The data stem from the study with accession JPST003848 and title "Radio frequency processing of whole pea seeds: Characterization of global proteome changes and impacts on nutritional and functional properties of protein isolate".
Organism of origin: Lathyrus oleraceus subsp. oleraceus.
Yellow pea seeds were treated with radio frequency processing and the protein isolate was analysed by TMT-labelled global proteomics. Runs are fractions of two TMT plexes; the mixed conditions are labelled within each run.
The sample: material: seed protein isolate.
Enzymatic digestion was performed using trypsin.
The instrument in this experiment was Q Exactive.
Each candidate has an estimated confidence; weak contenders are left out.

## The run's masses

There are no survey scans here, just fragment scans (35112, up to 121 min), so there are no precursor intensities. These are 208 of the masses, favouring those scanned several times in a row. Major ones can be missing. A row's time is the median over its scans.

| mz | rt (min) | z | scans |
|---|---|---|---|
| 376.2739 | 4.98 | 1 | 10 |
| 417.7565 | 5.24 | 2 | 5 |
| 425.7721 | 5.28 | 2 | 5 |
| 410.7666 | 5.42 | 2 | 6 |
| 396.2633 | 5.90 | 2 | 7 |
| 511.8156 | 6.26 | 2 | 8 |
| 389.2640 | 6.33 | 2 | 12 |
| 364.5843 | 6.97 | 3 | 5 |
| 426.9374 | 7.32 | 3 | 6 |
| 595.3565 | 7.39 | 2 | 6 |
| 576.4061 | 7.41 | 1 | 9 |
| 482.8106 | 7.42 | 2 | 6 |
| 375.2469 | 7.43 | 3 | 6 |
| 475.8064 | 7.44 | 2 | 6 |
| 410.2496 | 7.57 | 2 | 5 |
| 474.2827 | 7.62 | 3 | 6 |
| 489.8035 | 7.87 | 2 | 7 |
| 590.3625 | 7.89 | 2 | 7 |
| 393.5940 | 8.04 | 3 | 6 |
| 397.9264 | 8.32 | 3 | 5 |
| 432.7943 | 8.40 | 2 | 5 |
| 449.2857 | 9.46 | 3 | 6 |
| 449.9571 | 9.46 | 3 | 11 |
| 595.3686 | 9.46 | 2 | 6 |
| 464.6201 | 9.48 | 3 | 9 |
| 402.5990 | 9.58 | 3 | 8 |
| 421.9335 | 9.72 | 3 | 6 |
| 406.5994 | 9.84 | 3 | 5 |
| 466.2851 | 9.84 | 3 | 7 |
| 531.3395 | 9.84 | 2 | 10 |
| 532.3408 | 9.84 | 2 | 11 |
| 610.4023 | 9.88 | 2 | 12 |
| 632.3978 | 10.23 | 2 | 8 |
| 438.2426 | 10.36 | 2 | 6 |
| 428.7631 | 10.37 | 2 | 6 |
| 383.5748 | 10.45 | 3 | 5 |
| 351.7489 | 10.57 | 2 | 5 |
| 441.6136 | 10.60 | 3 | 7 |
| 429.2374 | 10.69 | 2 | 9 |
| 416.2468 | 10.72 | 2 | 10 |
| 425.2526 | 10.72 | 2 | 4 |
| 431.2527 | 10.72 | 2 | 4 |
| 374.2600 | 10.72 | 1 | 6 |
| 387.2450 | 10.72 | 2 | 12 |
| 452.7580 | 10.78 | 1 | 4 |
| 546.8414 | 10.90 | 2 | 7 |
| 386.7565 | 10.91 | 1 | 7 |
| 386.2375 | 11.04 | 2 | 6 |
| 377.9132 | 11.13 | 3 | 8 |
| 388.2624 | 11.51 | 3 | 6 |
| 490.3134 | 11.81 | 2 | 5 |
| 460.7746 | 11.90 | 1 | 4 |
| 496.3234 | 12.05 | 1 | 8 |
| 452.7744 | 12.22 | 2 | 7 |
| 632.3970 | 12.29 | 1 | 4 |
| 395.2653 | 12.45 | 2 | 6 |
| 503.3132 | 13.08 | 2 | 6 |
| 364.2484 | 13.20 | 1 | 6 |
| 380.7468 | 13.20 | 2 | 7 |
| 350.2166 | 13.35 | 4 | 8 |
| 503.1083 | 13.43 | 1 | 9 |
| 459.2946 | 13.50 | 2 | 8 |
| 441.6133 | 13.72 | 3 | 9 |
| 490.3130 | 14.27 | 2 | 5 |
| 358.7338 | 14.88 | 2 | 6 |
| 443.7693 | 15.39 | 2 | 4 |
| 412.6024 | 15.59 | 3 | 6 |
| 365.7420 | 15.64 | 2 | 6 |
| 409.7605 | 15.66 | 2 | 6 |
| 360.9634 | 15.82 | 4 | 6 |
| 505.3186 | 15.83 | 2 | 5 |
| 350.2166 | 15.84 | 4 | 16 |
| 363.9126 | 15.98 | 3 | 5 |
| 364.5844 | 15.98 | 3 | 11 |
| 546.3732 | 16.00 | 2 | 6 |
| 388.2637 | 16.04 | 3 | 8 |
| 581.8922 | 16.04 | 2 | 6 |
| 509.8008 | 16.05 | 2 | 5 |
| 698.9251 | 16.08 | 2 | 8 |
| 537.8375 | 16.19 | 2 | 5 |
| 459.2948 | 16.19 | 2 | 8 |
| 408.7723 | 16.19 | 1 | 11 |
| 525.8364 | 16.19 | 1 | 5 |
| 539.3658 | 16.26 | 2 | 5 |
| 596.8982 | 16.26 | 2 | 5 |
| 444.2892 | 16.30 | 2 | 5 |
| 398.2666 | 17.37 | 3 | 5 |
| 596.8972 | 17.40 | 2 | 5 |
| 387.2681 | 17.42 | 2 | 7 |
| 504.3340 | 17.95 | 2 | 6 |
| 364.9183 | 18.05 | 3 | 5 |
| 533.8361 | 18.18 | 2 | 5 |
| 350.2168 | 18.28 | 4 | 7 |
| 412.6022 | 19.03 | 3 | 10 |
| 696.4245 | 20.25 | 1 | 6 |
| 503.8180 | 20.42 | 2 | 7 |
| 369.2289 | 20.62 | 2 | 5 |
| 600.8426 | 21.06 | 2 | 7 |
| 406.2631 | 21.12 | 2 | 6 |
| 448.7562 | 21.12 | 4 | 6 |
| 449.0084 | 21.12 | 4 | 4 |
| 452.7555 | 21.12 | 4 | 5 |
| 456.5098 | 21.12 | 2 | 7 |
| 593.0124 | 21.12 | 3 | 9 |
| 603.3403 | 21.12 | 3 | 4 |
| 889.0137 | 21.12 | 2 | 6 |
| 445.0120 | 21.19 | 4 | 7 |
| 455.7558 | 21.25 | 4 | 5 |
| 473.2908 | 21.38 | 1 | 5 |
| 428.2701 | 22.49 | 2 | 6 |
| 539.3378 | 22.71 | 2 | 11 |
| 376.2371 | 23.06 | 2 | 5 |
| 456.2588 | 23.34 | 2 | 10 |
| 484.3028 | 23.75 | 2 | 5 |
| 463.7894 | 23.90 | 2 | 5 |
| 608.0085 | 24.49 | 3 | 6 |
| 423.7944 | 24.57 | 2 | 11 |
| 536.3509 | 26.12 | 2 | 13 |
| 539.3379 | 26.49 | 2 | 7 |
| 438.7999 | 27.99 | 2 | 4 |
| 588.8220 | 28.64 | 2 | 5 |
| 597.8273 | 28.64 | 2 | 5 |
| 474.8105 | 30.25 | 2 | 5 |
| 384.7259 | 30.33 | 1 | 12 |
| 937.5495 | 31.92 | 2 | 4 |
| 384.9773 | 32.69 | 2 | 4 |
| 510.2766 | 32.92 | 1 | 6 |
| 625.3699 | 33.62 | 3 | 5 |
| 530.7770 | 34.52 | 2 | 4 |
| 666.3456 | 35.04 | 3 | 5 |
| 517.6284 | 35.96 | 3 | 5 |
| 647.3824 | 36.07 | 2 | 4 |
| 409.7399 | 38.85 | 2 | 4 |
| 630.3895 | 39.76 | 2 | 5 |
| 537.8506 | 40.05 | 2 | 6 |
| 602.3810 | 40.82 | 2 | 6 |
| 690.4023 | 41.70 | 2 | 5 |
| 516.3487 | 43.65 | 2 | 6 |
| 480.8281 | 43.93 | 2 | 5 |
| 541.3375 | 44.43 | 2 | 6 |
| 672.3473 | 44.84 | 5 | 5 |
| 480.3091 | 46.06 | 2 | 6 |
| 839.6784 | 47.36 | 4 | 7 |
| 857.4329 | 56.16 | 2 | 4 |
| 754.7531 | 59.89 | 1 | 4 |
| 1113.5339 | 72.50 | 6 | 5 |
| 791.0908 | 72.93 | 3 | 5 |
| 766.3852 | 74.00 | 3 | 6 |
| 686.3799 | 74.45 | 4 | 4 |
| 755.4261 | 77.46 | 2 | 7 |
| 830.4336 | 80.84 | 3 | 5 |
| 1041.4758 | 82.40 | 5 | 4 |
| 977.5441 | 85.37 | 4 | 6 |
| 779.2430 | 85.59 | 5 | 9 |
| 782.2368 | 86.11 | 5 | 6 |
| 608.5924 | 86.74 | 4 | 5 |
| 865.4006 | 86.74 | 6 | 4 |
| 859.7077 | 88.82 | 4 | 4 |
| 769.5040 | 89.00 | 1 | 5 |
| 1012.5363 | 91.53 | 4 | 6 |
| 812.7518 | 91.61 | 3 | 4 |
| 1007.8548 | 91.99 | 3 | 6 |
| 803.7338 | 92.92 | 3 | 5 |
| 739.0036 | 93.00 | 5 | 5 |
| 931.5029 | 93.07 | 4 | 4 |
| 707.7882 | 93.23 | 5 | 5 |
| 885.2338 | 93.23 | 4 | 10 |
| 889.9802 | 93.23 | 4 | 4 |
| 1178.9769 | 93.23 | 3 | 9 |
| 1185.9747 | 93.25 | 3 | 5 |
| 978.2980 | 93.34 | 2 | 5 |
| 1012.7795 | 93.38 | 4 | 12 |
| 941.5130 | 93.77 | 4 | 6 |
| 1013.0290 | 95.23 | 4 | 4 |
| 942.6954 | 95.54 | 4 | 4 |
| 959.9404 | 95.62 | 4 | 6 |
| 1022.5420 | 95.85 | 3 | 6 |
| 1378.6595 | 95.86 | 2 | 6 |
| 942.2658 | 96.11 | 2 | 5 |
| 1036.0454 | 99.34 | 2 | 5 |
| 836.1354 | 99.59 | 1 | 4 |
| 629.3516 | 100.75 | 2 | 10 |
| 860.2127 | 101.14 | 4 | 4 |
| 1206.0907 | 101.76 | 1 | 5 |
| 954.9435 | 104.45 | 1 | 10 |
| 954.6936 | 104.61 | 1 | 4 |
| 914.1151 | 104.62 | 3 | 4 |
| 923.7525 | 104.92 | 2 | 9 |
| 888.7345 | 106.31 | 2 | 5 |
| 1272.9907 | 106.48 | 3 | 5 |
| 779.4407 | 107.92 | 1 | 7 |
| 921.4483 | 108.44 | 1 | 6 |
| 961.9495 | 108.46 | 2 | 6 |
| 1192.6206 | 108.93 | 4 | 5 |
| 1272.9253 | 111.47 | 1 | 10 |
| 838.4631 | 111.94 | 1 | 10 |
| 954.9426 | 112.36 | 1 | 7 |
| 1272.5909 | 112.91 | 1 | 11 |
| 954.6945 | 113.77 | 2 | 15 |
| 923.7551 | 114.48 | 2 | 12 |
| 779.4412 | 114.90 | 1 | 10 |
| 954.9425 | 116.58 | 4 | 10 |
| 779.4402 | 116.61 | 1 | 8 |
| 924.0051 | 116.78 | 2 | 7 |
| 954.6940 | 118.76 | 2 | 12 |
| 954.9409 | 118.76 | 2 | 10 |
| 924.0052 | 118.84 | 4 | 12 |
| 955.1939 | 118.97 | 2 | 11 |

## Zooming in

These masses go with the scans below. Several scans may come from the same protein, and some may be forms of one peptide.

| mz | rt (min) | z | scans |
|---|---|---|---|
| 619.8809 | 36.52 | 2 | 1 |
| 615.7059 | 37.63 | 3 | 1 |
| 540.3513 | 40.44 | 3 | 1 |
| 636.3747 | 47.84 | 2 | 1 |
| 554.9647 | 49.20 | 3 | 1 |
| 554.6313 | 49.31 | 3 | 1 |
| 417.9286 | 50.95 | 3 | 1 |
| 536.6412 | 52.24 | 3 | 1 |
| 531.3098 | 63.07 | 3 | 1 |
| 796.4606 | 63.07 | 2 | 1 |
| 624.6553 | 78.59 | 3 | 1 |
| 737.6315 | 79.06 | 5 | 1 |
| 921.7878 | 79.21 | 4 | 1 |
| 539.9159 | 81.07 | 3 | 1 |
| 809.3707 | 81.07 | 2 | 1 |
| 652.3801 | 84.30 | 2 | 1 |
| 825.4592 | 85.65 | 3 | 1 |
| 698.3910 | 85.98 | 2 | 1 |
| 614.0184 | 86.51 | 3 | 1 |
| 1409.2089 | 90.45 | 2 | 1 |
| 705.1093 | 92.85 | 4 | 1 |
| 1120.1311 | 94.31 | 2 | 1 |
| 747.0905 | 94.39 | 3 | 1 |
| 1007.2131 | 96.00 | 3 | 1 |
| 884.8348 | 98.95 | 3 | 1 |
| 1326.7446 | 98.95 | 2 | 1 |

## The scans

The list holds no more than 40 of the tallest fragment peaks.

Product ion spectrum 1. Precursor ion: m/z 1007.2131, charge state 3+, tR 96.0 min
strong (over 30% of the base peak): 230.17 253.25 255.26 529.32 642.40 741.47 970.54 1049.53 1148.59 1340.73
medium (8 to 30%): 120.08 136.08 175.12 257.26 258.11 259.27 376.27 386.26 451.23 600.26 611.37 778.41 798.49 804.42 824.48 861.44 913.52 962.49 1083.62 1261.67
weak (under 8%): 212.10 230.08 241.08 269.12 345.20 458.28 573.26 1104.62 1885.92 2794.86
Assigned peaks:
y1 +R: 175.12
y8: 804.42
y9 +G: 861.44
y10 +T: 962.49
y11 +S: 1049.53
y12 +V: 1148.59
y13 +I: 1261.67
b1 +[+229.1629]-D: 345.20
b2 +L: 458.28
b3 +A: 529.32
b4 +L: 642.40
b5 +V: 741.47
b6 +G: 798.49
b7 +N[+0.9840]: 913.52
b8 +G: 970.54
b9 +L: 1083.62
b11 +QE: 1340.73
int GN[+0.9840]G: 230.08
int QE: 258.11
immonium F: 120.08
tag ion: 230.17
Proposed peptide: [+229.1629]-DLALVGN[+0.9840]GLQELGFTIVSTGGTASALER
Match confidence: high
From: MGS-like domain-containing protein (KIW84_056180, A0A9D5AKZ2)

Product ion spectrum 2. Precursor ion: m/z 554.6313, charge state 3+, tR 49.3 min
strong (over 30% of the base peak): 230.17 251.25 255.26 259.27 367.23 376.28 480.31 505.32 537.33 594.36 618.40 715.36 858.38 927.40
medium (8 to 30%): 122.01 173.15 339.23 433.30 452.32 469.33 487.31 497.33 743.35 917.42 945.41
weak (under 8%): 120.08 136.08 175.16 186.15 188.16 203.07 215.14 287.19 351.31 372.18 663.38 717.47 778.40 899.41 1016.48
Assigned peaks:
y1 +K[+229.1629]: 376.28
y2 +E: 505.32
y3 +L: 618.40
y4 +V: 717.47
b1 +[+229.1629]-H: 367.23
b2 +I: 480.31
b3 +G: 537.33
b4 +G: 594.36
b5 +C[+45.9877]: 743.35
b5++: 372.18
b6 +D: 858.38
b7 +S: 945.41
y2-H2O: 487.31
b7-H2O: 927.40
a1: 339.23
a2: 452.32
a5: 715.36
a7: 917.42
int DS: 203.07
tag ion: 230.17
Proposed peptide: [+229.1629]-HIGGC[+45.9877]DSVLEK[+229.1629]
Match confidence: fairly high
From: Glutaredoxin (KIW84_053388, A0A9D5AG68)

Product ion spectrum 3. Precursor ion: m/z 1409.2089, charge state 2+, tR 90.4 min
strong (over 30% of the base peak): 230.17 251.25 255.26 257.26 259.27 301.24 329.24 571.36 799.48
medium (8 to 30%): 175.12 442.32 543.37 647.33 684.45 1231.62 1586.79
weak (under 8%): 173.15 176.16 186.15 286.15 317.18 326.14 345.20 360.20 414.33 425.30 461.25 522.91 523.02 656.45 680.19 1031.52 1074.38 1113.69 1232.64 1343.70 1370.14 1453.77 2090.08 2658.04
Assigned peaks:
y1 +R: 175.12
y3 +GQ: 360.20
y4 +T: 461.25
y5 +W: 647.33
y9: 1031.52
y12 +IQA: 1343.70
y15 +GGE: 1586.79
b1 +[+229.1629]-V: 329.24
b2 +L: 442.32
b3 +E: 571.36
b4 +L: 684.45
b5 +D: 799.48
b9: 1231.62
y2-NH3: 286.15
a1: 301.24
a2: 414.33
a3: 543.37
a4: 656.45
tag ion: 230.17
Proposed peptide: [+229.1629]-VLELDTESDGGEIQAALAEWTGQR
Match confidence: high
From: Glutaredoxin (KIW84_053388, A0A9D5AG68)

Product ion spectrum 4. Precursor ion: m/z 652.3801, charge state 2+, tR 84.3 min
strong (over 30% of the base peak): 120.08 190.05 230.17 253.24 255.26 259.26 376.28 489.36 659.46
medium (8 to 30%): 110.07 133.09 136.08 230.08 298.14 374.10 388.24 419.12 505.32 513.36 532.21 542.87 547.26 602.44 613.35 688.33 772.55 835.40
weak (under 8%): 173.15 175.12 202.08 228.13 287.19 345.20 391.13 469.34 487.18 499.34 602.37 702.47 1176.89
Assigned peaks:
y1 +K[+229.1629]: 376.28
y2 +L: 489.36
y3 +L: 602.44
y4 +G: 659.46
y5 +L: 772.55
b1 +[+42.0106]-M[+15.9949]: 190.05
b3 +DN: 419.12
b4 +I: 532.21
a3: 391.13
tag ion: 230.17
Proposed peptide: [+42.0106]-M[+15.9949]DNILGLLK[+229.1629]
Match confidence: high
From: Protein C2-DOMAIN ABA-RELATED 9 (KIW84_061236, A0A9D4W1V2)

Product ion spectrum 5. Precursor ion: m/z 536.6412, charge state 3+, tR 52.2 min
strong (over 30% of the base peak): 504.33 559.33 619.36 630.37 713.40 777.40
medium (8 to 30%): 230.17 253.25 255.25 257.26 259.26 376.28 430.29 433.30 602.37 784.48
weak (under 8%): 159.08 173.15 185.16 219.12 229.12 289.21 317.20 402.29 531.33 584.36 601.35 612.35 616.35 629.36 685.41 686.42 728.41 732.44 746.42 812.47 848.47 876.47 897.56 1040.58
Assigned peaks:
y1 +K[+229.1629]: 376.28
y2 +G: 433.30
y3 +A: 504.33
y4 +D: 619.36
y5 +I: 732.44
b1 +[+229.1629]-S: 317.20
b2 +L: 430.29
b3 +E: 559.33
b4 +A: 630.37
b5 +M[+15.9949]: 777.40
b6 +V: 876.47
y4-H2O: 601.35
b4-H2O: 612.35
b5-CH4SO: 713.40
b6-CH4SO: 812.47
b8-CH4SO: 1040.58
a1: 289.21
a2: 402.29
a3: 531.33
a4: 602.37
a6: 848.47
int ID: 229.12
tag ion: 230.17
Proposed peptide: [+229.1629]-SLEAM[+15.9949]VIDAGK[+229.1629]
Match confidence: high
From: Outer envelope pore protein 16-2, chloroplastic (KIW84_014402, A0A9D5GZ63)

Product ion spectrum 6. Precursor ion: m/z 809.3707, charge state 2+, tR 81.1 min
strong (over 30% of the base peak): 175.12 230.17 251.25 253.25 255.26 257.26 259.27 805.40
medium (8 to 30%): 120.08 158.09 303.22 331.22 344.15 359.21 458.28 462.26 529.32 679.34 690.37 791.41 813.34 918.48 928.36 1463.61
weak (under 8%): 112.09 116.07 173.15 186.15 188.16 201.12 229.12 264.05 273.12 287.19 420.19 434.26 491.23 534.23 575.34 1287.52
Assigned peaks:
y1 +R: 175.12
y6: 813.34
y7 +D: 928.36
y10 +MLD: 1287.52
b1 +[+229.1629]-T: 331.22
b2 +M: 462.26
b3 +L: 575.34
b4 +D: 690.37
b5 +D: 805.40
b6 +L: 918.48
y1-NH3: 158.09
y2-NH3: 273.12
y3-NH3: 420.19
y4-NH3: 534.23
a1: 303.22
a2: 434.26
int LDD: 344.15
immonium R-NH3: 112.09
immonium F: 120.08
tag ion: 230.17
Proposed peptide: [+229.1629]-TMLDDLC[+45.9877]NFDR
Match confidence: fairly high
From: Outer envelope pore protein 16-2, chloroplastic (KIW84_014402, A0A9D5GZ63)

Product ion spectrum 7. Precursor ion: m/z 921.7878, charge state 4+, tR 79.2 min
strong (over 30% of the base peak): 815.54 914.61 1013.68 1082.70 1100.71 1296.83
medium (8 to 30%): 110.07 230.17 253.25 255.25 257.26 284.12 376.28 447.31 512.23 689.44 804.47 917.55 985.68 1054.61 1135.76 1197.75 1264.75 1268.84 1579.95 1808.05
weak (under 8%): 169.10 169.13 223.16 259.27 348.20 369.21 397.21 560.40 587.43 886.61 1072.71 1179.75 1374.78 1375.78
Assigned peaks:
y1 +K[+229.1629]: 376.28
y2 +A: 447.31
y3 +I: 560.40
y4 +E: 689.44
y5 +D: 804.47
y6 +I: 917.55
y7 +H: 1054.61
y9 +PI: 1264.75
b1 +[+229.1629]-K[+229.1629]: 587.43
b3 +LD: 815.54
b4 +V: 914.61
b5 +V: 1013.68
b6 +S: 1100.71
b7 +P: 1197.75
b8 +V: 1296.83
b11 +PAD: 1579.95
b13 +ID: 1808.05
y10-H2O: 1374.78
y10-NH3: 1375.78
b6-H2O: 1082.70
b7-H2O: 1179.75
a4: 886.61
a5: 985.68
a6: 1072.71
a8: 1268.84
int PA: 169.10
int PAD: 284.12
int PIH: 348.20
int PADI: 397.21
int PADID: 512.23
immonium H: 110.07
tag ion: 230.17
Proposed peptide: [+229.1629]-K[+229.1629]LDVVSPVPADIDIANSVQPIHIDEIAK[+229.1629]
Match confidence: high
From: formate--tetrahydrofolate ligase (KIW84_066450, A0A9D4WI23)

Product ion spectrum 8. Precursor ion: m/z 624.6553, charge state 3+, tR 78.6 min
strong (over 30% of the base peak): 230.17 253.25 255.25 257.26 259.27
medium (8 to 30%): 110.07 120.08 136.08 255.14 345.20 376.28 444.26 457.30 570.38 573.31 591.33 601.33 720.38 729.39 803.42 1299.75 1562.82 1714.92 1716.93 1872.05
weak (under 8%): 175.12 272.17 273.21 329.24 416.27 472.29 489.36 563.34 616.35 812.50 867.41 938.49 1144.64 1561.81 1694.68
Assigned peaks:
y1 +R: 175.12
y2 +P: 272.17
y4 +IS: 472.29
y5 +E: 601.33
y6 +Q: 729.39
b1 +[+229.1629]-D: 345.20
b2 +V: 444.26
b3 +F: 591.33
b4 +E: 720.38
b5 +M[+15.9949]: 867.41
y2-NH3: 255.14
b5-CH4SO: 803.42
a2: 416.27
a3: 563.34
immonium F: 120.08
immonium Y: 136.08
tag ion: 230.17
Proposed peptide: [+229.1629]-DVFEM[+15.9949]YLQEISPR
Match confidence: high
From: PPPDE domain-containing protein (KIW84_034560, A0A9D5B4J1)

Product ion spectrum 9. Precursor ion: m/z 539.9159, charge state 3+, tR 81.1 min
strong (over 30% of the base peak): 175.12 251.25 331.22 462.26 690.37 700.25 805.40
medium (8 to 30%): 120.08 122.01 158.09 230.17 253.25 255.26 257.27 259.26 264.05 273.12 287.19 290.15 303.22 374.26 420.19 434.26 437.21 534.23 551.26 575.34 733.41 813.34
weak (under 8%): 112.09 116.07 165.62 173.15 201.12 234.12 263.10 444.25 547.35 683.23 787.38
Same neutral mass as scan 6, at another charge and at about the same time. The peaks in common include that scan's b1, b2, b3, b4, b5, y1 and y6.
Assigned peaks:
y1 +R: 175.12
y2 +D: 290.15
y3 +F: 437.21
y4 +N: 551.26
y5 +C[+45.9877]: 700.25
y6 +L: 813.34
b1 +[+229.1629]-T: 331.22
b2 +M: 462.26
b3 +L: 575.34
b4 +D: 690.37
b5 +D: 805.40
y1-NH3: 158.09
y2-NH3: 273.12
y3-NH3: 420.19
y5-NH3: 683.23
b2-H2O: 444.25
b5-H2O: 787.38
a1: 303.22
a2: 434.26
a3: 547.35
int FD: 263.10
int C[+45.9877]N: 264.05
immonium R-NH3: 112.09
immonium F: 120.08
tag ion: 230.17
Proposed peptide: [+229.1629]-TMLDDLC[+45.9877]NFDR
Match confidence: fairly high
From: Outer envelope pore protein 16-2, chloroplastic (KIW84_014402, A0A9D5GZ63)

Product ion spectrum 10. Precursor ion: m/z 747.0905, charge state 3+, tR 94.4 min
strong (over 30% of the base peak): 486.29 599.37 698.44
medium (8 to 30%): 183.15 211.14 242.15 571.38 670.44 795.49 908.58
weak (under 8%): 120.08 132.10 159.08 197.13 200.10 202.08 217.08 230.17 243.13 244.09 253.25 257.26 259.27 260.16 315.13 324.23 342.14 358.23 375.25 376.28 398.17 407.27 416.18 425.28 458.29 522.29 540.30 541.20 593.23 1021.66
Assigned peaks:
y1 +L: 132.10
y2 +Q: 260.16
b2 +[+229.1629]-AG: 358.23
b3 +Q: 486.29
b4 +L: 599.37
b5 +V: 698.44
b6 +P: 795.49
b7 +L: 908.58
b8 +L: 1021.66
y2-H2O: 242.15
y2-NH3: 243.13
a3: 458.29
a4: 571.38
a5: 670.44
int AS: 159.08
int PL-CO: 183.15
int VP: 197.13
int AQ: 200.10
int SN: 202.08
int PL: 211.14
int TD: 217.08
int DAG: 244.09
int DAGA: 315.13
int PLL: 324.23
int PLLT: 425.28
int PLLTD: 540.30
tag ion: 230.17
Proposed peptide: [+229.1629]-AGQLVPLLTDAGAIASNSAQL
Match confidence: fairly high
From: Glutaredoxin (KIW84_053388, A0A9D5AG68)

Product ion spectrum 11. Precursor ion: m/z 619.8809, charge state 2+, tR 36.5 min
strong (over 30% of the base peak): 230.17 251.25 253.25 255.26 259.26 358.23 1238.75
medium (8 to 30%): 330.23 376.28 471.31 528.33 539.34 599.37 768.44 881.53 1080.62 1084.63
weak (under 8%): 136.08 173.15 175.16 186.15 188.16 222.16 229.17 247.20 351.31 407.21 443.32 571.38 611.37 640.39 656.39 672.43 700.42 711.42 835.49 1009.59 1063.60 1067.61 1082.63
Assigned peaks:
y1 +K[+229.1629]: 376.28
y2 +Y: 539.34
y3 +T: 640.39
y4 +A: 711.42
y5 +G: 768.44
y6 +I: 881.53
b1 +[+229.1629]-Q: 358.23
b2 +I: 471.31
b3 +G: 528.33
b4 +A: 599.37
b5 +T: 700.42
a1: 330.23
a2: 443.32
a4: 571.38
a5: 672.43
precursor-NH3++: 611.37
precursor: 1238.75
immonium Y: 136.08
tag ion: 230.17
Proposed peptide: [+229.1629]-QIGATYK[+229.1629]
Match confidence: high
From: Glutaredoxin (KIW84_053388, A0A9D5AG68)

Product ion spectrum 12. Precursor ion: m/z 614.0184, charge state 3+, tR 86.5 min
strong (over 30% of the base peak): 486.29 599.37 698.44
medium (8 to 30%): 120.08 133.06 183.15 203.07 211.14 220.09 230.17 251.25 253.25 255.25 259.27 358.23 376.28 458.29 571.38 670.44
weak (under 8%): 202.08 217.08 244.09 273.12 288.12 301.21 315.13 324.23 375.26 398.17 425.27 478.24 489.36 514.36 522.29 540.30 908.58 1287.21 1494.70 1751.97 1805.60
Against scan 10, this peptide measures about 399.22 Da lighter. Recurring here: that scan's b2, b3, b4, b5 and b7.
Assigned peaks:
y1 +N: 133.06
y2 +S: 220.09
b1 +[+229.1629]-A: 301.21
b2 +G: 358.23
b3 +Q: 486.29
b4 +L: 599.37
b5 +V: 698.44
b7 +PL: 908.58
y2-H2O: 202.08
y2-NH3: 203.07
y3-H2O: 273.12
a3: 458.29
a4: 571.38
a5: 670.44
int PL-CO: 183.15
int PL: 211.14
int TD: 217.08
int DAG: 244.09
int TDA: 288.12
int DAGA: 315.13
int PLL: 324.23
int PLLT: 425.27
int PLLTD: 540.30
tag ion: 230.17
Proposed peptide: [+229.1629]-AGQLVPLLTDAGAIASN
Match confidence: high
From: Glutaredoxin (KIW84_053388, A0A9D5AG68)

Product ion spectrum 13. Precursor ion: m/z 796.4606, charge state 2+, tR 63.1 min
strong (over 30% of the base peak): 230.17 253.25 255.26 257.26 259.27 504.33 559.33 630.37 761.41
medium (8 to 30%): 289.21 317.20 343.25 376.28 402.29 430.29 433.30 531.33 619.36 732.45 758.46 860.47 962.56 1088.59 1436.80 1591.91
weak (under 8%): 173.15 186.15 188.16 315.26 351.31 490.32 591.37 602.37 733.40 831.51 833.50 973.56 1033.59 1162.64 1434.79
Compared with scan 5, the neutral mass is about 16.00 Da lighter. Shared peaks include scan 5's b2, b3, b4, y1, y2, y3, y4 and y5. Moved by the same mass: scan 5's b5 to 761.41, b6 to 860.47.
Assigned peaks:
y1 +K[+229.1629]: 376.28
y2 +G: 433.30
y3 +A: 504.33
y4 +D: 619.36
y5 +I: 732.45
y6 +V: 831.51
y7 +M: 962.56
y8 +A: 1033.59
y9 +E: 1162.64
b1 +[+229.1629]-S: 317.20
b2 +L: 430.29
b3 +E: 559.33
b4 +A: 630.37
b5 +M: 761.41
b6 +V: 860.47
b7 +I: 973.56
b8 +D: 1088.59
a1: 289.21
a2: 402.29
a3: 531.33
a4: 602.37
precursor: 1591.91
tag ion: 230.17
Proposed peptide: [+229.1629]-SLEAMVIDAGK[+229.1629]
Match confidence: high
From: Outer envelope pore protein 16-2, chloroplastic (KIW84_014402, A0A9D5GZ63)

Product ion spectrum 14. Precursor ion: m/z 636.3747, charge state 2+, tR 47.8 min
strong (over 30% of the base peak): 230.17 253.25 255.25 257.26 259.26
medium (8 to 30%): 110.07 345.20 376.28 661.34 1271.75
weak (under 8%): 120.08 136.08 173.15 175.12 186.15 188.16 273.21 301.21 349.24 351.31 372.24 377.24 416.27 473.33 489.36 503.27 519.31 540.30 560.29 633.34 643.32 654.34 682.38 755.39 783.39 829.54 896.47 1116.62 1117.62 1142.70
Assigned peaks:
y1 +K[+229.1629]: 376.28
b1 +[+229.1629]-A: 301.21
b2 +A: 372.24
b3 +F: 519.31
b4 +Y: 682.38
b6 +VD: 896.47
a1: 273.21
immonium F: 120.08
immonium Y: 136.08
tag ion: 230.17
Proposed peptide: [+229.1629]-AAFYVDK[+229.1629]
Match confidence: fairly high
From: MGS-like domain-containing protein (KIW84_056180, A0A9D5AKZ2)

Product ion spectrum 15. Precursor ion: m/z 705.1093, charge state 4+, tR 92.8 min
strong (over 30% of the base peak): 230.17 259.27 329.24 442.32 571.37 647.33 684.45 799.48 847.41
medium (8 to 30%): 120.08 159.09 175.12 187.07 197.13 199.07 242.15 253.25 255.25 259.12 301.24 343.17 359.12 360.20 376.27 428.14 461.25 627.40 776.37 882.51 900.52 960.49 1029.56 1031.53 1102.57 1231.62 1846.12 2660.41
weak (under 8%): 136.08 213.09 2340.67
Same neutral mass as scan 3, at another charge, but 2 min later. The peaks in common include that scan's b4, b5, b9, y1, y3, y4, y5 and y9.
Assigned peaks:
y1 +R: 175.12
y3 +GQ: 360.20
y4 +T: 461.25
y5 +W: 647.33
y6 +E: 776.37
y7 +A: 847.41
y8 +L: 960.49
y9 +A: 1031.53
y10 +A: 1102.57
b1 +[+229.1629]-V: 329.24
b2 +L: 442.32
b3 +E: 571.37
b4 +L: 684.45
b5 +D: 799.48
b6 +T: 900.52
b7 +E: 1029.56
b9 +SD: 1231.62
y3-NH3: 343.17
b6-H2O: 882.51
a1: 301.24
int GE: 187.07
int IQ: 242.15
int DGGE: 359.12
immonium W: 159.09
tag ion: 230.17
Proposed peptide: [+229.1629]-VLELDTESDGGEIQAALAEWTGQR
Match confidence: high
From: Glutaredoxin (KIW84_053388, A0A9D5AG68)

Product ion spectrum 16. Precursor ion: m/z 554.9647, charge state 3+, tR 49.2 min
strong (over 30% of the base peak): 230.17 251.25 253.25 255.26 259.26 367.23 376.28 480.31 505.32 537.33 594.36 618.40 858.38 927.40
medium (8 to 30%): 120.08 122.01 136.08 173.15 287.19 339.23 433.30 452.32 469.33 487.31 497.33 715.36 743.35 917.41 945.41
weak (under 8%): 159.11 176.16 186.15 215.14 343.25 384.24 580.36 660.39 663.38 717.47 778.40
Assigned peaks:
y1 +K[+229.1629]: 376.28
y2 +E: 505.32
y3 +L: 618.40
y4 +V: 717.47
b1 +[+229.1629]-H: 367.23
b2 +I: 480.31
b3 +G: 537.33
b4 +G: 594.36
b5 +C[+45.9877]: 743.35
b6 +D: 858.38
b7 +S: 945.41
y2-H2O: 487.31
b7-H2O: 927.40
a1: 339.23
a2: 452.32
a5: 715.36
a7: 917.41
tag ion: 230.17
Proposed peptide: [+229.1629]-HIGGC[+45.9877]DSVLEK[+229.1629] picked at isotope +1
Match confidence: fairly high
From: Glutaredoxin (KIW84_053388, A0A9D5AG68)

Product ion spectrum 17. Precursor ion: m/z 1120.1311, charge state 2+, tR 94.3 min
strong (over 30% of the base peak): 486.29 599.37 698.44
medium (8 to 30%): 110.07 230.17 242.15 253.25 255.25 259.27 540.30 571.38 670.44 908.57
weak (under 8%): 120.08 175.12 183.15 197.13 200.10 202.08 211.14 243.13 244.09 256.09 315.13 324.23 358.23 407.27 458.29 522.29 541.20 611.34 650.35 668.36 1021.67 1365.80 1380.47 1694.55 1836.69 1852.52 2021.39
The same neutral mass as scan 10, in a different charge state and at about the same time. Shared peaks include that scan's b2, b3, b4, b5, b7 and b8.
Assigned peaks:
b2 +[+229.1629]-AG: 358.23
b3 +Q: 486.29
b4 +L: 599.37
b5 +V: 698.44
b7 +PL: 908.57
b8 +L: 1021.67
b12: 1365.80
y2-H2O: 242.15
y2-NH3: 243.13
a3: 458.29
a4: 571.38
a5: 670.44
int PL-CO: 183.15
int VP: 197.13
int AQ: 200.10
int SN: 202.08
int PL: 211.14
int DAG: 244.09
int DAGA: 315.13
int PLL: 324.23
int PLLTD: 540.30
int PLLTDA: 611.34
tag ion: 230.17
Proposed peptide: [+229.1629]-AGQLVPLLTDAGAIASNSAQL
Match confidence: fairly high
From: Glutaredoxin (KIW84_053388, A0A9D5AG68)

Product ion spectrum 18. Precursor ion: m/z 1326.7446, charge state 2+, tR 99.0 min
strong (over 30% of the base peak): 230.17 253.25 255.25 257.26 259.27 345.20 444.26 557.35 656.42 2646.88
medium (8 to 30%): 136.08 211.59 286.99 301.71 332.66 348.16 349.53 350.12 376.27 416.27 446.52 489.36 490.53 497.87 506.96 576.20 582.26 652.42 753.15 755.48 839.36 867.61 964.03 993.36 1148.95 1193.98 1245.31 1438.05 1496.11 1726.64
Assigned peaks:
y1 +K[+229.1629]: 376.27
y2 +L: 489.36
y3 +Y: 652.42
b1 +[+229.1629]-D: 345.20
b2 +V: 444.26
b3 +L: 557.35
b4 +V: 656.42
b5 +V: 755.48
a2: 416.27
immonium Y: 136.08
tag ion: 230.17
Proposed peptide: [+229.1629]-DVLVVVDTEDYPALLEYLK[+229.1629]
Match confidence: fairly high
From: MGS-like domain-containing protein (KIW84_056180, A0A9D5AKZ2)

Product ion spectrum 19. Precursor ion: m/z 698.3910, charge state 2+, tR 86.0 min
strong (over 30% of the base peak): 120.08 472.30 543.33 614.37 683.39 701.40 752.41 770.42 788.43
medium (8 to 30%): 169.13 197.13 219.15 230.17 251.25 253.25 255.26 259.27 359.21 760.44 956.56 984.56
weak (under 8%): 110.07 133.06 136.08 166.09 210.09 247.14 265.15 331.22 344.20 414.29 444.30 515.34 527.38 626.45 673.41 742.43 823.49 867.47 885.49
Assigned peaks:
y1 +F: 166.09
y2 +V: 265.15
b1 +[+229.1629]-E: 359.21
b2 +L: 472.30
b3 +A: 543.33
b4 +A: 614.37
b5 +S: 701.40
b6 +S: 788.43
b7 +P: 885.49
b8 +V: 984.56
y2-H2O: 247.14
b5-H2O: 683.39
b6-H2O: 770.42
b7-H2O: 867.47
a1: 331.22
a2: 444.30
a3: 515.34
a5: 673.41
a6: 760.44
a8: 956.56
int PV-CO: 169.13
int PV: 197.13
int PVF: 344.20
immonium F: 120.08
tag ion: 230.17
Proposed peptide: [+229.1629]-ELAASSPVFVF
Match confidence: high
From: Glutaredoxin (KIW84_053388, A0A9D5AG68)

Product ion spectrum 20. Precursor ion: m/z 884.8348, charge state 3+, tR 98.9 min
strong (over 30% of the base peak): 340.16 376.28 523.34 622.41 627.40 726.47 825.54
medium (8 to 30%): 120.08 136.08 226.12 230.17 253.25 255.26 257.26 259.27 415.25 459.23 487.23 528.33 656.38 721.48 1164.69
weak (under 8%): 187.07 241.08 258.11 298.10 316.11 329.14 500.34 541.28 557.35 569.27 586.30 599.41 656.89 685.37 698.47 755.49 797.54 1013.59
Same neutral mass as scan 18, at another charge and at about the same time. Shared peaks include that scan's b3, b5 and y1.
Assigned peaks:
y1 +K[+229.1629]: 376.28
b3 +[+229.1629]-DVL: 557.35
b5 +VV: 755.49
immonium Y: 136.08
tag ion: 230.17
Proposed peptide: [+229.1629]-DVLVVVDTEDYPALLEYLK[+229.1629]
Match confidence: low
From: MGS-like domain-containing protein (KIW84_056180, A0A9D5AKZ2), if the peptide is right

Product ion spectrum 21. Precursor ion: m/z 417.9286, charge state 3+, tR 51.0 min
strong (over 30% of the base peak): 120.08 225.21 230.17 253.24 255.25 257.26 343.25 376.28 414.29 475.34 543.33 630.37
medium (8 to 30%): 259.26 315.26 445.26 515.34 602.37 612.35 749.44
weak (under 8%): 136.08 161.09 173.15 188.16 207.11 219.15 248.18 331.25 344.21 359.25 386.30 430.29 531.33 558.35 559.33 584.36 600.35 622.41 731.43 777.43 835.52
Assigned peaks:
y1 +K[+229.1629]: 376.28
y2 +V: 475.34
y3 +F: 622.41
b1 +[+229.1629]-I: 343.25
b2 +A: 414.29
b3 +E: 543.33
b4 +S: 630.37
b5 +F: 777.43
y1-NH3: 359.25
b4-H2O: 612.35
a1: 315.26
a2: 386.30
a3: 515.34
a4: 602.37
a5: 749.44
immonium F: 120.08
tag ion: 230.17
Proposed peptide: [+229.1629]-IAESFVK[+229.1629]
Match confidence: high
From: Outer envelope pore protein 16-2, chloroplastic (KIW84_014402, A0A9D5GZ63)

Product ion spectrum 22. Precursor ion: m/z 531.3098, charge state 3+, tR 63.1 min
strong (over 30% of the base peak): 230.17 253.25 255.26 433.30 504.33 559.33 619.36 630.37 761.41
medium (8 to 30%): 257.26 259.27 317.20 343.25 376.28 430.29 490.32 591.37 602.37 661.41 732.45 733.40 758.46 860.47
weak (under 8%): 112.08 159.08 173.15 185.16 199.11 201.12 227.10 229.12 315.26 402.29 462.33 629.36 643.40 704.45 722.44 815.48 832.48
The same neutral mass as scan 13, in a different charge state and at about the same time. Shared peaks include that scan's b4, b5, b6, y1, y2, y3, y4 and y5.
Assigned peaks:
y1 +K[+229.1629]: 376.28
y2 +G: 433.30
y3 +A: 504.33
y4 +D: 619.36
y5 +I: 732.45
b1 +[+229.1629]-S: 317.20
b2 +L: 430.29
b3 +E: 559.33
b4 +A: 630.37
b5 +M: 761.41
b6 +V: 860.47
y10-H2O++: 629.36
a2: 402.29
a4: 602.37
a6: 832.48
int ID-CO: 201.12
int ID: 229.12
tag ion: 230.17
Proposed peptide: [+229.1629]-SLEAMVIDAGK[+229.1629]
Match confidence: high
From: Outer envelope pore protein 16-2, chloroplastic (KIW84_014402, A0A9D5GZ63)

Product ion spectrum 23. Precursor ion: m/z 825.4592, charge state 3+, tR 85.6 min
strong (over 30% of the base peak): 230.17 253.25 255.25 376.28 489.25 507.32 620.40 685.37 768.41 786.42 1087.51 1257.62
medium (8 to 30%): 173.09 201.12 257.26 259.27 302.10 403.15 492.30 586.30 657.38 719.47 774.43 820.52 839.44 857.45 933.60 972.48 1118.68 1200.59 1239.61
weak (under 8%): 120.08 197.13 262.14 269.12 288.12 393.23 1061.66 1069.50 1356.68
Assigned peaks:
y1 +K[+229.1629]: 376.28
y2 +M: 507.32
y3 +L: 620.40
y4 +V: 719.47
y5 +T: 820.52
y6 +L: 933.60
y8 +GA: 1061.66
y9 +G: 1118.68
b3 +[+229.1629]-SGD: 489.25
b4 +P: 586.30
b5 +V: 685.37
b6 +T: 786.42
b7 +A: 857.45
b8 +D: 972.48
b9 +D: 1087.51
b10 +L: 1200.59
b11 +G: 1257.62
b12 +V: 1356.68
b6-H2O: 768.41
b7-H2O: 839.44
b9-H2O: 1069.50
b11-H2O: 1239.61
a5: 657.38
int TA: 173.09
int PV: 197.13
int VT: 201.12
int TAD: 288.12
int ADD: 302.10
int TADD: 403.15
tag ion: 230.17
Proposed peptide: [+229.1629]-SGDPVTADDLGVGGALTVLMK[+229.1629]
Match confidence: high
From: formate--tetrahydrofolate ligase (KIW84_066450, A0A9D4WI23)

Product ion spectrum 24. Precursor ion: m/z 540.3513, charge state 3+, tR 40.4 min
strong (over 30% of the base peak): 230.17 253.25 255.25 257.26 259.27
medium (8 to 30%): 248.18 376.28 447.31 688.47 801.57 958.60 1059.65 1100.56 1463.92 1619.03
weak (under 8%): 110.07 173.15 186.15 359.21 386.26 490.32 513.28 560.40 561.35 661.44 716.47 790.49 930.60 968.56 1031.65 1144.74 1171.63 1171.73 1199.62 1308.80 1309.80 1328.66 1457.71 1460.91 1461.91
Assigned peaks:
y1 +K[+229.1629]: 376.28
y2 +A: 447.31
y3 +I: 560.40
y4 +T: 661.44
y5 +E: 790.49
b1 +[+229.1629]-E: 359.21
b2 +K[+229.1629]: 716.47
b4 +IE: 958.60
b5 +T: 1059.65
a2: 688.47
a4: 930.60
a5: 1031.65
precursor: 1619.03
tag ion: 230.17
Proposed peptide: [+229.1629]-EK[+229.1629]IETIAK[+229.1629]
Match confidence: high
From: formate--tetrahydrofolate ligase (KIW84_066450, A0A9D4WI23)

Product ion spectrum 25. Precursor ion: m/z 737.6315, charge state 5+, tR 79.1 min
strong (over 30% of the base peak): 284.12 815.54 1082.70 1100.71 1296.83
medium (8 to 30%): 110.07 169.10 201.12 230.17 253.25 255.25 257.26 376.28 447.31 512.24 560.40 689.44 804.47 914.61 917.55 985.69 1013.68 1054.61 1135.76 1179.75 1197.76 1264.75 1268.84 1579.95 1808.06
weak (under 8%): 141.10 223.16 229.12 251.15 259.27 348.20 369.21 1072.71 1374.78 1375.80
The same neutral mass as scan 7, at another charge and at about the same time. Shared peaks include scan 7's y1, y2, y3, y4, y5, y6, y7 and y9.
Assigned peaks:
y1 +K[+229.1629]: 376.28
y2 +A: 447.31
y3 +I: 560.40
y4 +E: 689.44
y5 +D: 804.47
y6 +I: 917.55
y7 +H: 1054.61
y9 +PI: 1264.75
b3 +[+229.1629]-K[+229.1629]LD: 815.54
b4 +V: 914.61
b5 +V: 1013.68
b6 +S: 1100.71
b7 +P: 1197.76
b8 +V: 1296.83
b11 +PAD: 1579.95
b13 +ID: 1808.06
y10-H2O: 1374.78
b6-H2O: 1082.70
b7-H2O: 1179.75
a5: 985.69
a6: 1072.71
a8: 1268.84
int PA-CO: 141.10
int PA: 169.10
int LD-CO: 201.12
int IH-CO: 223.16
int LD: 229.12
int IH: 251.15
int PAD: 284.12
int PIH: 348.20
int PADID: 512.24
immonium H: 110.07
tag ion: 230.17
y10-H2O M+1: 1375.80
Proposed peptide: [+229.1629]-K[+229.1629]LDVVSPVPADIDIANSVQPIHIDEIAK[+229.1629]
Match confidence: high
From: formate--tetrahydrofolate ligase (KIW84_066450, A0A9D4WI23)

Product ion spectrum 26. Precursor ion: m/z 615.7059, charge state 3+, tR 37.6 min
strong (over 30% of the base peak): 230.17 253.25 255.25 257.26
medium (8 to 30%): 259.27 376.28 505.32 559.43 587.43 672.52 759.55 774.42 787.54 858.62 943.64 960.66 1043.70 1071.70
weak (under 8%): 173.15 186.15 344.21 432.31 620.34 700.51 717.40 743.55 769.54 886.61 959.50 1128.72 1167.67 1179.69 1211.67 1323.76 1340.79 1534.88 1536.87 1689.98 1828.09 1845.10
Assigned peaks:
y1 +K[+229.1629]: 376.28
y2 +E: 505.32
y3 +D: 620.34
y4 +P: 717.40
y5 +G: 774.42
y7 +GQ: 959.50
b1 +[+229.1629]-K[+229.1629]: 587.43
b2 +I: 700.51
b3 +S: 787.54
b4 +V: 886.61
b5 +G: 943.64
b6 +Q: 1071.70
b7 +G: 1128.72
b9 +PD: 1340.79
b3-H2O: 769.54
b9-NH3: 1323.76
a1: 559.43
a2: 672.52
a3: 759.55
a4: 858.62
a6: 1043.70
precursor: 1845.10
tag ion: 230.17
Proposed peptide: [+229.1629]-K[+229.1629]ISVGQGPDEK[+229.1629]
Match confidence: high
From: formate--tetrahydrofolate ligase (KIW84_066450, A0A9D4WI23)

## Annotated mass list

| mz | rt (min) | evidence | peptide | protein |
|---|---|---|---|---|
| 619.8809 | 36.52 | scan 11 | [+229.1629]-QIGATYK[+229.1629] | Glutaredoxin (A0A9D5AG68) |
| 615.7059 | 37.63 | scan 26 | [+229.1629]-K[+229.1629]ISVGQGPDEK[+229.1629] | formate--tetrahydrofolate ligase (A0A9D4WI23) |
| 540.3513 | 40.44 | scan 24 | [+229.1629]-EK[+229.1629]IETIAK[+229.1629] | formate--tetrahydrofolate ligase (A0A9D4WI23) |
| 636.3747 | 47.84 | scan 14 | [+229.1629]-AAFYVDK[+229.1629] | MGS-like domain-containing protein (A0A9D5AKZ2) |
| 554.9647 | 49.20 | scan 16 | [+229.1629]-HIGGC[+45.9877]DSVLEK[+229.1629] picked at isotope +1 | Glutaredoxin (A0A9D5AG68) |
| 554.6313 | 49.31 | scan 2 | [+229.1629]-HIGGC[+45.9877]DSVLEK[+229.1629] | Glutaredoxin (A0A9D5AG68) |
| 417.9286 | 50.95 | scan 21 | [+229.1629]-IAESFVK[+229.1629] | Outer envelope pore protein 16-2, chloroplastic (A0A9D5GZ63) |
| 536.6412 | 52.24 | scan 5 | [+229.1629]-SLEAM[+15.9949]VIDAGK[+229.1629] | Outer envelope pore protein 16-2, chloroplastic (A0A9D5GZ63) |
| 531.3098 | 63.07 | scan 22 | [+229.1629]-SLEAMVIDAGK[+229.1629] | Outer envelope pore protein 16-2, chloroplastic (A0A9D5GZ63) |
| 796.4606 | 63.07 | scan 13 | [+229.1629]-SLEAMVIDAGK[+229.1629] | Outer envelope pore protein 16-2, chloroplastic (A0A9D5GZ63) |
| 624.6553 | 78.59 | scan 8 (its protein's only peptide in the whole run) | [+229.1629]-DVFEM[+15.9949]YLQEISPR | PPPDE domain-containing protein (A0A9D5B4J1) (rests on one peptide) |
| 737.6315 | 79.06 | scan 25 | [+229.1629]-K[+229.1629]LDVVSPVPADIDIANSVQPIHIDEIAK[+229.1629] | formate--tetrahydrofolate ligase (A0A9D4WI23) |
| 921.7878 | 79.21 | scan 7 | [+229.1629]-K[+229.1629]LDVVSPVPADIDIANSVQPIHIDEIAK[+229.1629] | formate--tetrahydrofolate ligase (A0A9D4WI23) |
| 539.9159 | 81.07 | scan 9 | [+229.1629]-TMLDDLC[+45.9877]NFDR | Outer envelope pore protein 16-2, chloroplastic (A0A9D5GZ63) |
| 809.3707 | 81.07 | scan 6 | [+229.1629]-TMLDDLC[+45.9877]NFDR | Outer envelope pore protein 16-2, chloroplastic (A0A9D5GZ63) |
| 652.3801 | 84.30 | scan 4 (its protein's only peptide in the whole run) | [+42.0106]-M[+15.9949]DNILGLLK[+229.1629] | Protein C2-DOMAIN ABA-RELATED 9 (A0A9D4W1V2) (rests on one peptide) |
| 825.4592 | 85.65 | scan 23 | [+229.1629]-SGDPVTADDLGVGGALTVLMK[+229.1629] | formate--tetrahydrofolate ligase (A0A9D4WI23) |
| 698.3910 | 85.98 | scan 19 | [+229.1629]-ELAASSPVFVF | Glutaredoxin (A0A9D5AG68) |
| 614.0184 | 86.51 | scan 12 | [+229.1629]-AGQLVPLLTDAGAIASN | Glutaredoxin (A0A9D5AG68) |
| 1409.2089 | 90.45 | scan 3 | [+229.1629]-VLELDTESDGGEIQAALAEWTGQR | Glutaredoxin (A0A9D5AG68) |
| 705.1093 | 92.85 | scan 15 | [+229.1629]-VLELDTESDGGEIQAALAEWTGQR | Glutaredoxin (A0A9D5AG68) |
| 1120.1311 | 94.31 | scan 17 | [+229.1629]-AGQLVPLLTDAGAIASNSAQL | Glutaredoxin (A0A9D5AG68) |
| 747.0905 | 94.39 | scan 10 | [+229.1629]-AGQLVPLLTDAGAIASNSAQL | Glutaredoxin (A0A9D5AG68) |
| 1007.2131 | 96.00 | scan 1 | [+229.1629]-DLALVGN[+0.9840]GLQELGFTIVSTGGTASALER | MGS-like domain-containing protein (A0A9D5AKZ2) |
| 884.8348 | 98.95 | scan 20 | [+229.1629]-DVLVVVDTEDYPALLEYLK[+229.1629] (uncertain) | MGS-like domain-containing protein (A0A9D5AKZ2), if the peptide is right |
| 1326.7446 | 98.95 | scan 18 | [+229.1629]-DVLVVVDTEDYPALLEYLK[+229.1629] | MGS-like domain-containing protein (A0A9D5AKZ2) |

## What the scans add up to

- Scans 1, 14 and 18: 3 peptides of MGS-like domain-containing protein (KIW84_056180, A0A9D5AKZ2). These scans cover residues 91-118, 218-236 and 299-305 of its 602 residues. Scan 20 may belong here too.
- Scans 2, 3, 10, 11, 12, 15, 16, 17 and 19: 6 peptides of Glutaredoxin (KIW84_053388, A0A9D5AG68). These scans cover residues 26-36, 53-83, 94-104 and 107-127 of its 127 residues.
- Scans 5, 6, 9, 13, 21 and 22: 3 peptides of Outer envelope pore protein 16-2, chloroplastic (KIW84_014402, A0A9D5GZ63). These scans cover residues 36-46, 60-66 and 120-130 of its 205 residues.
- Scans 7, 23, 24, 25 and 26: 4 peptides of formate--tetrahydrofolate ligase (KIW84_066450, A0A9D4WI23). These scans cover residues 68-95, 303-313, 356-376 and 585-592 of its 695 residues.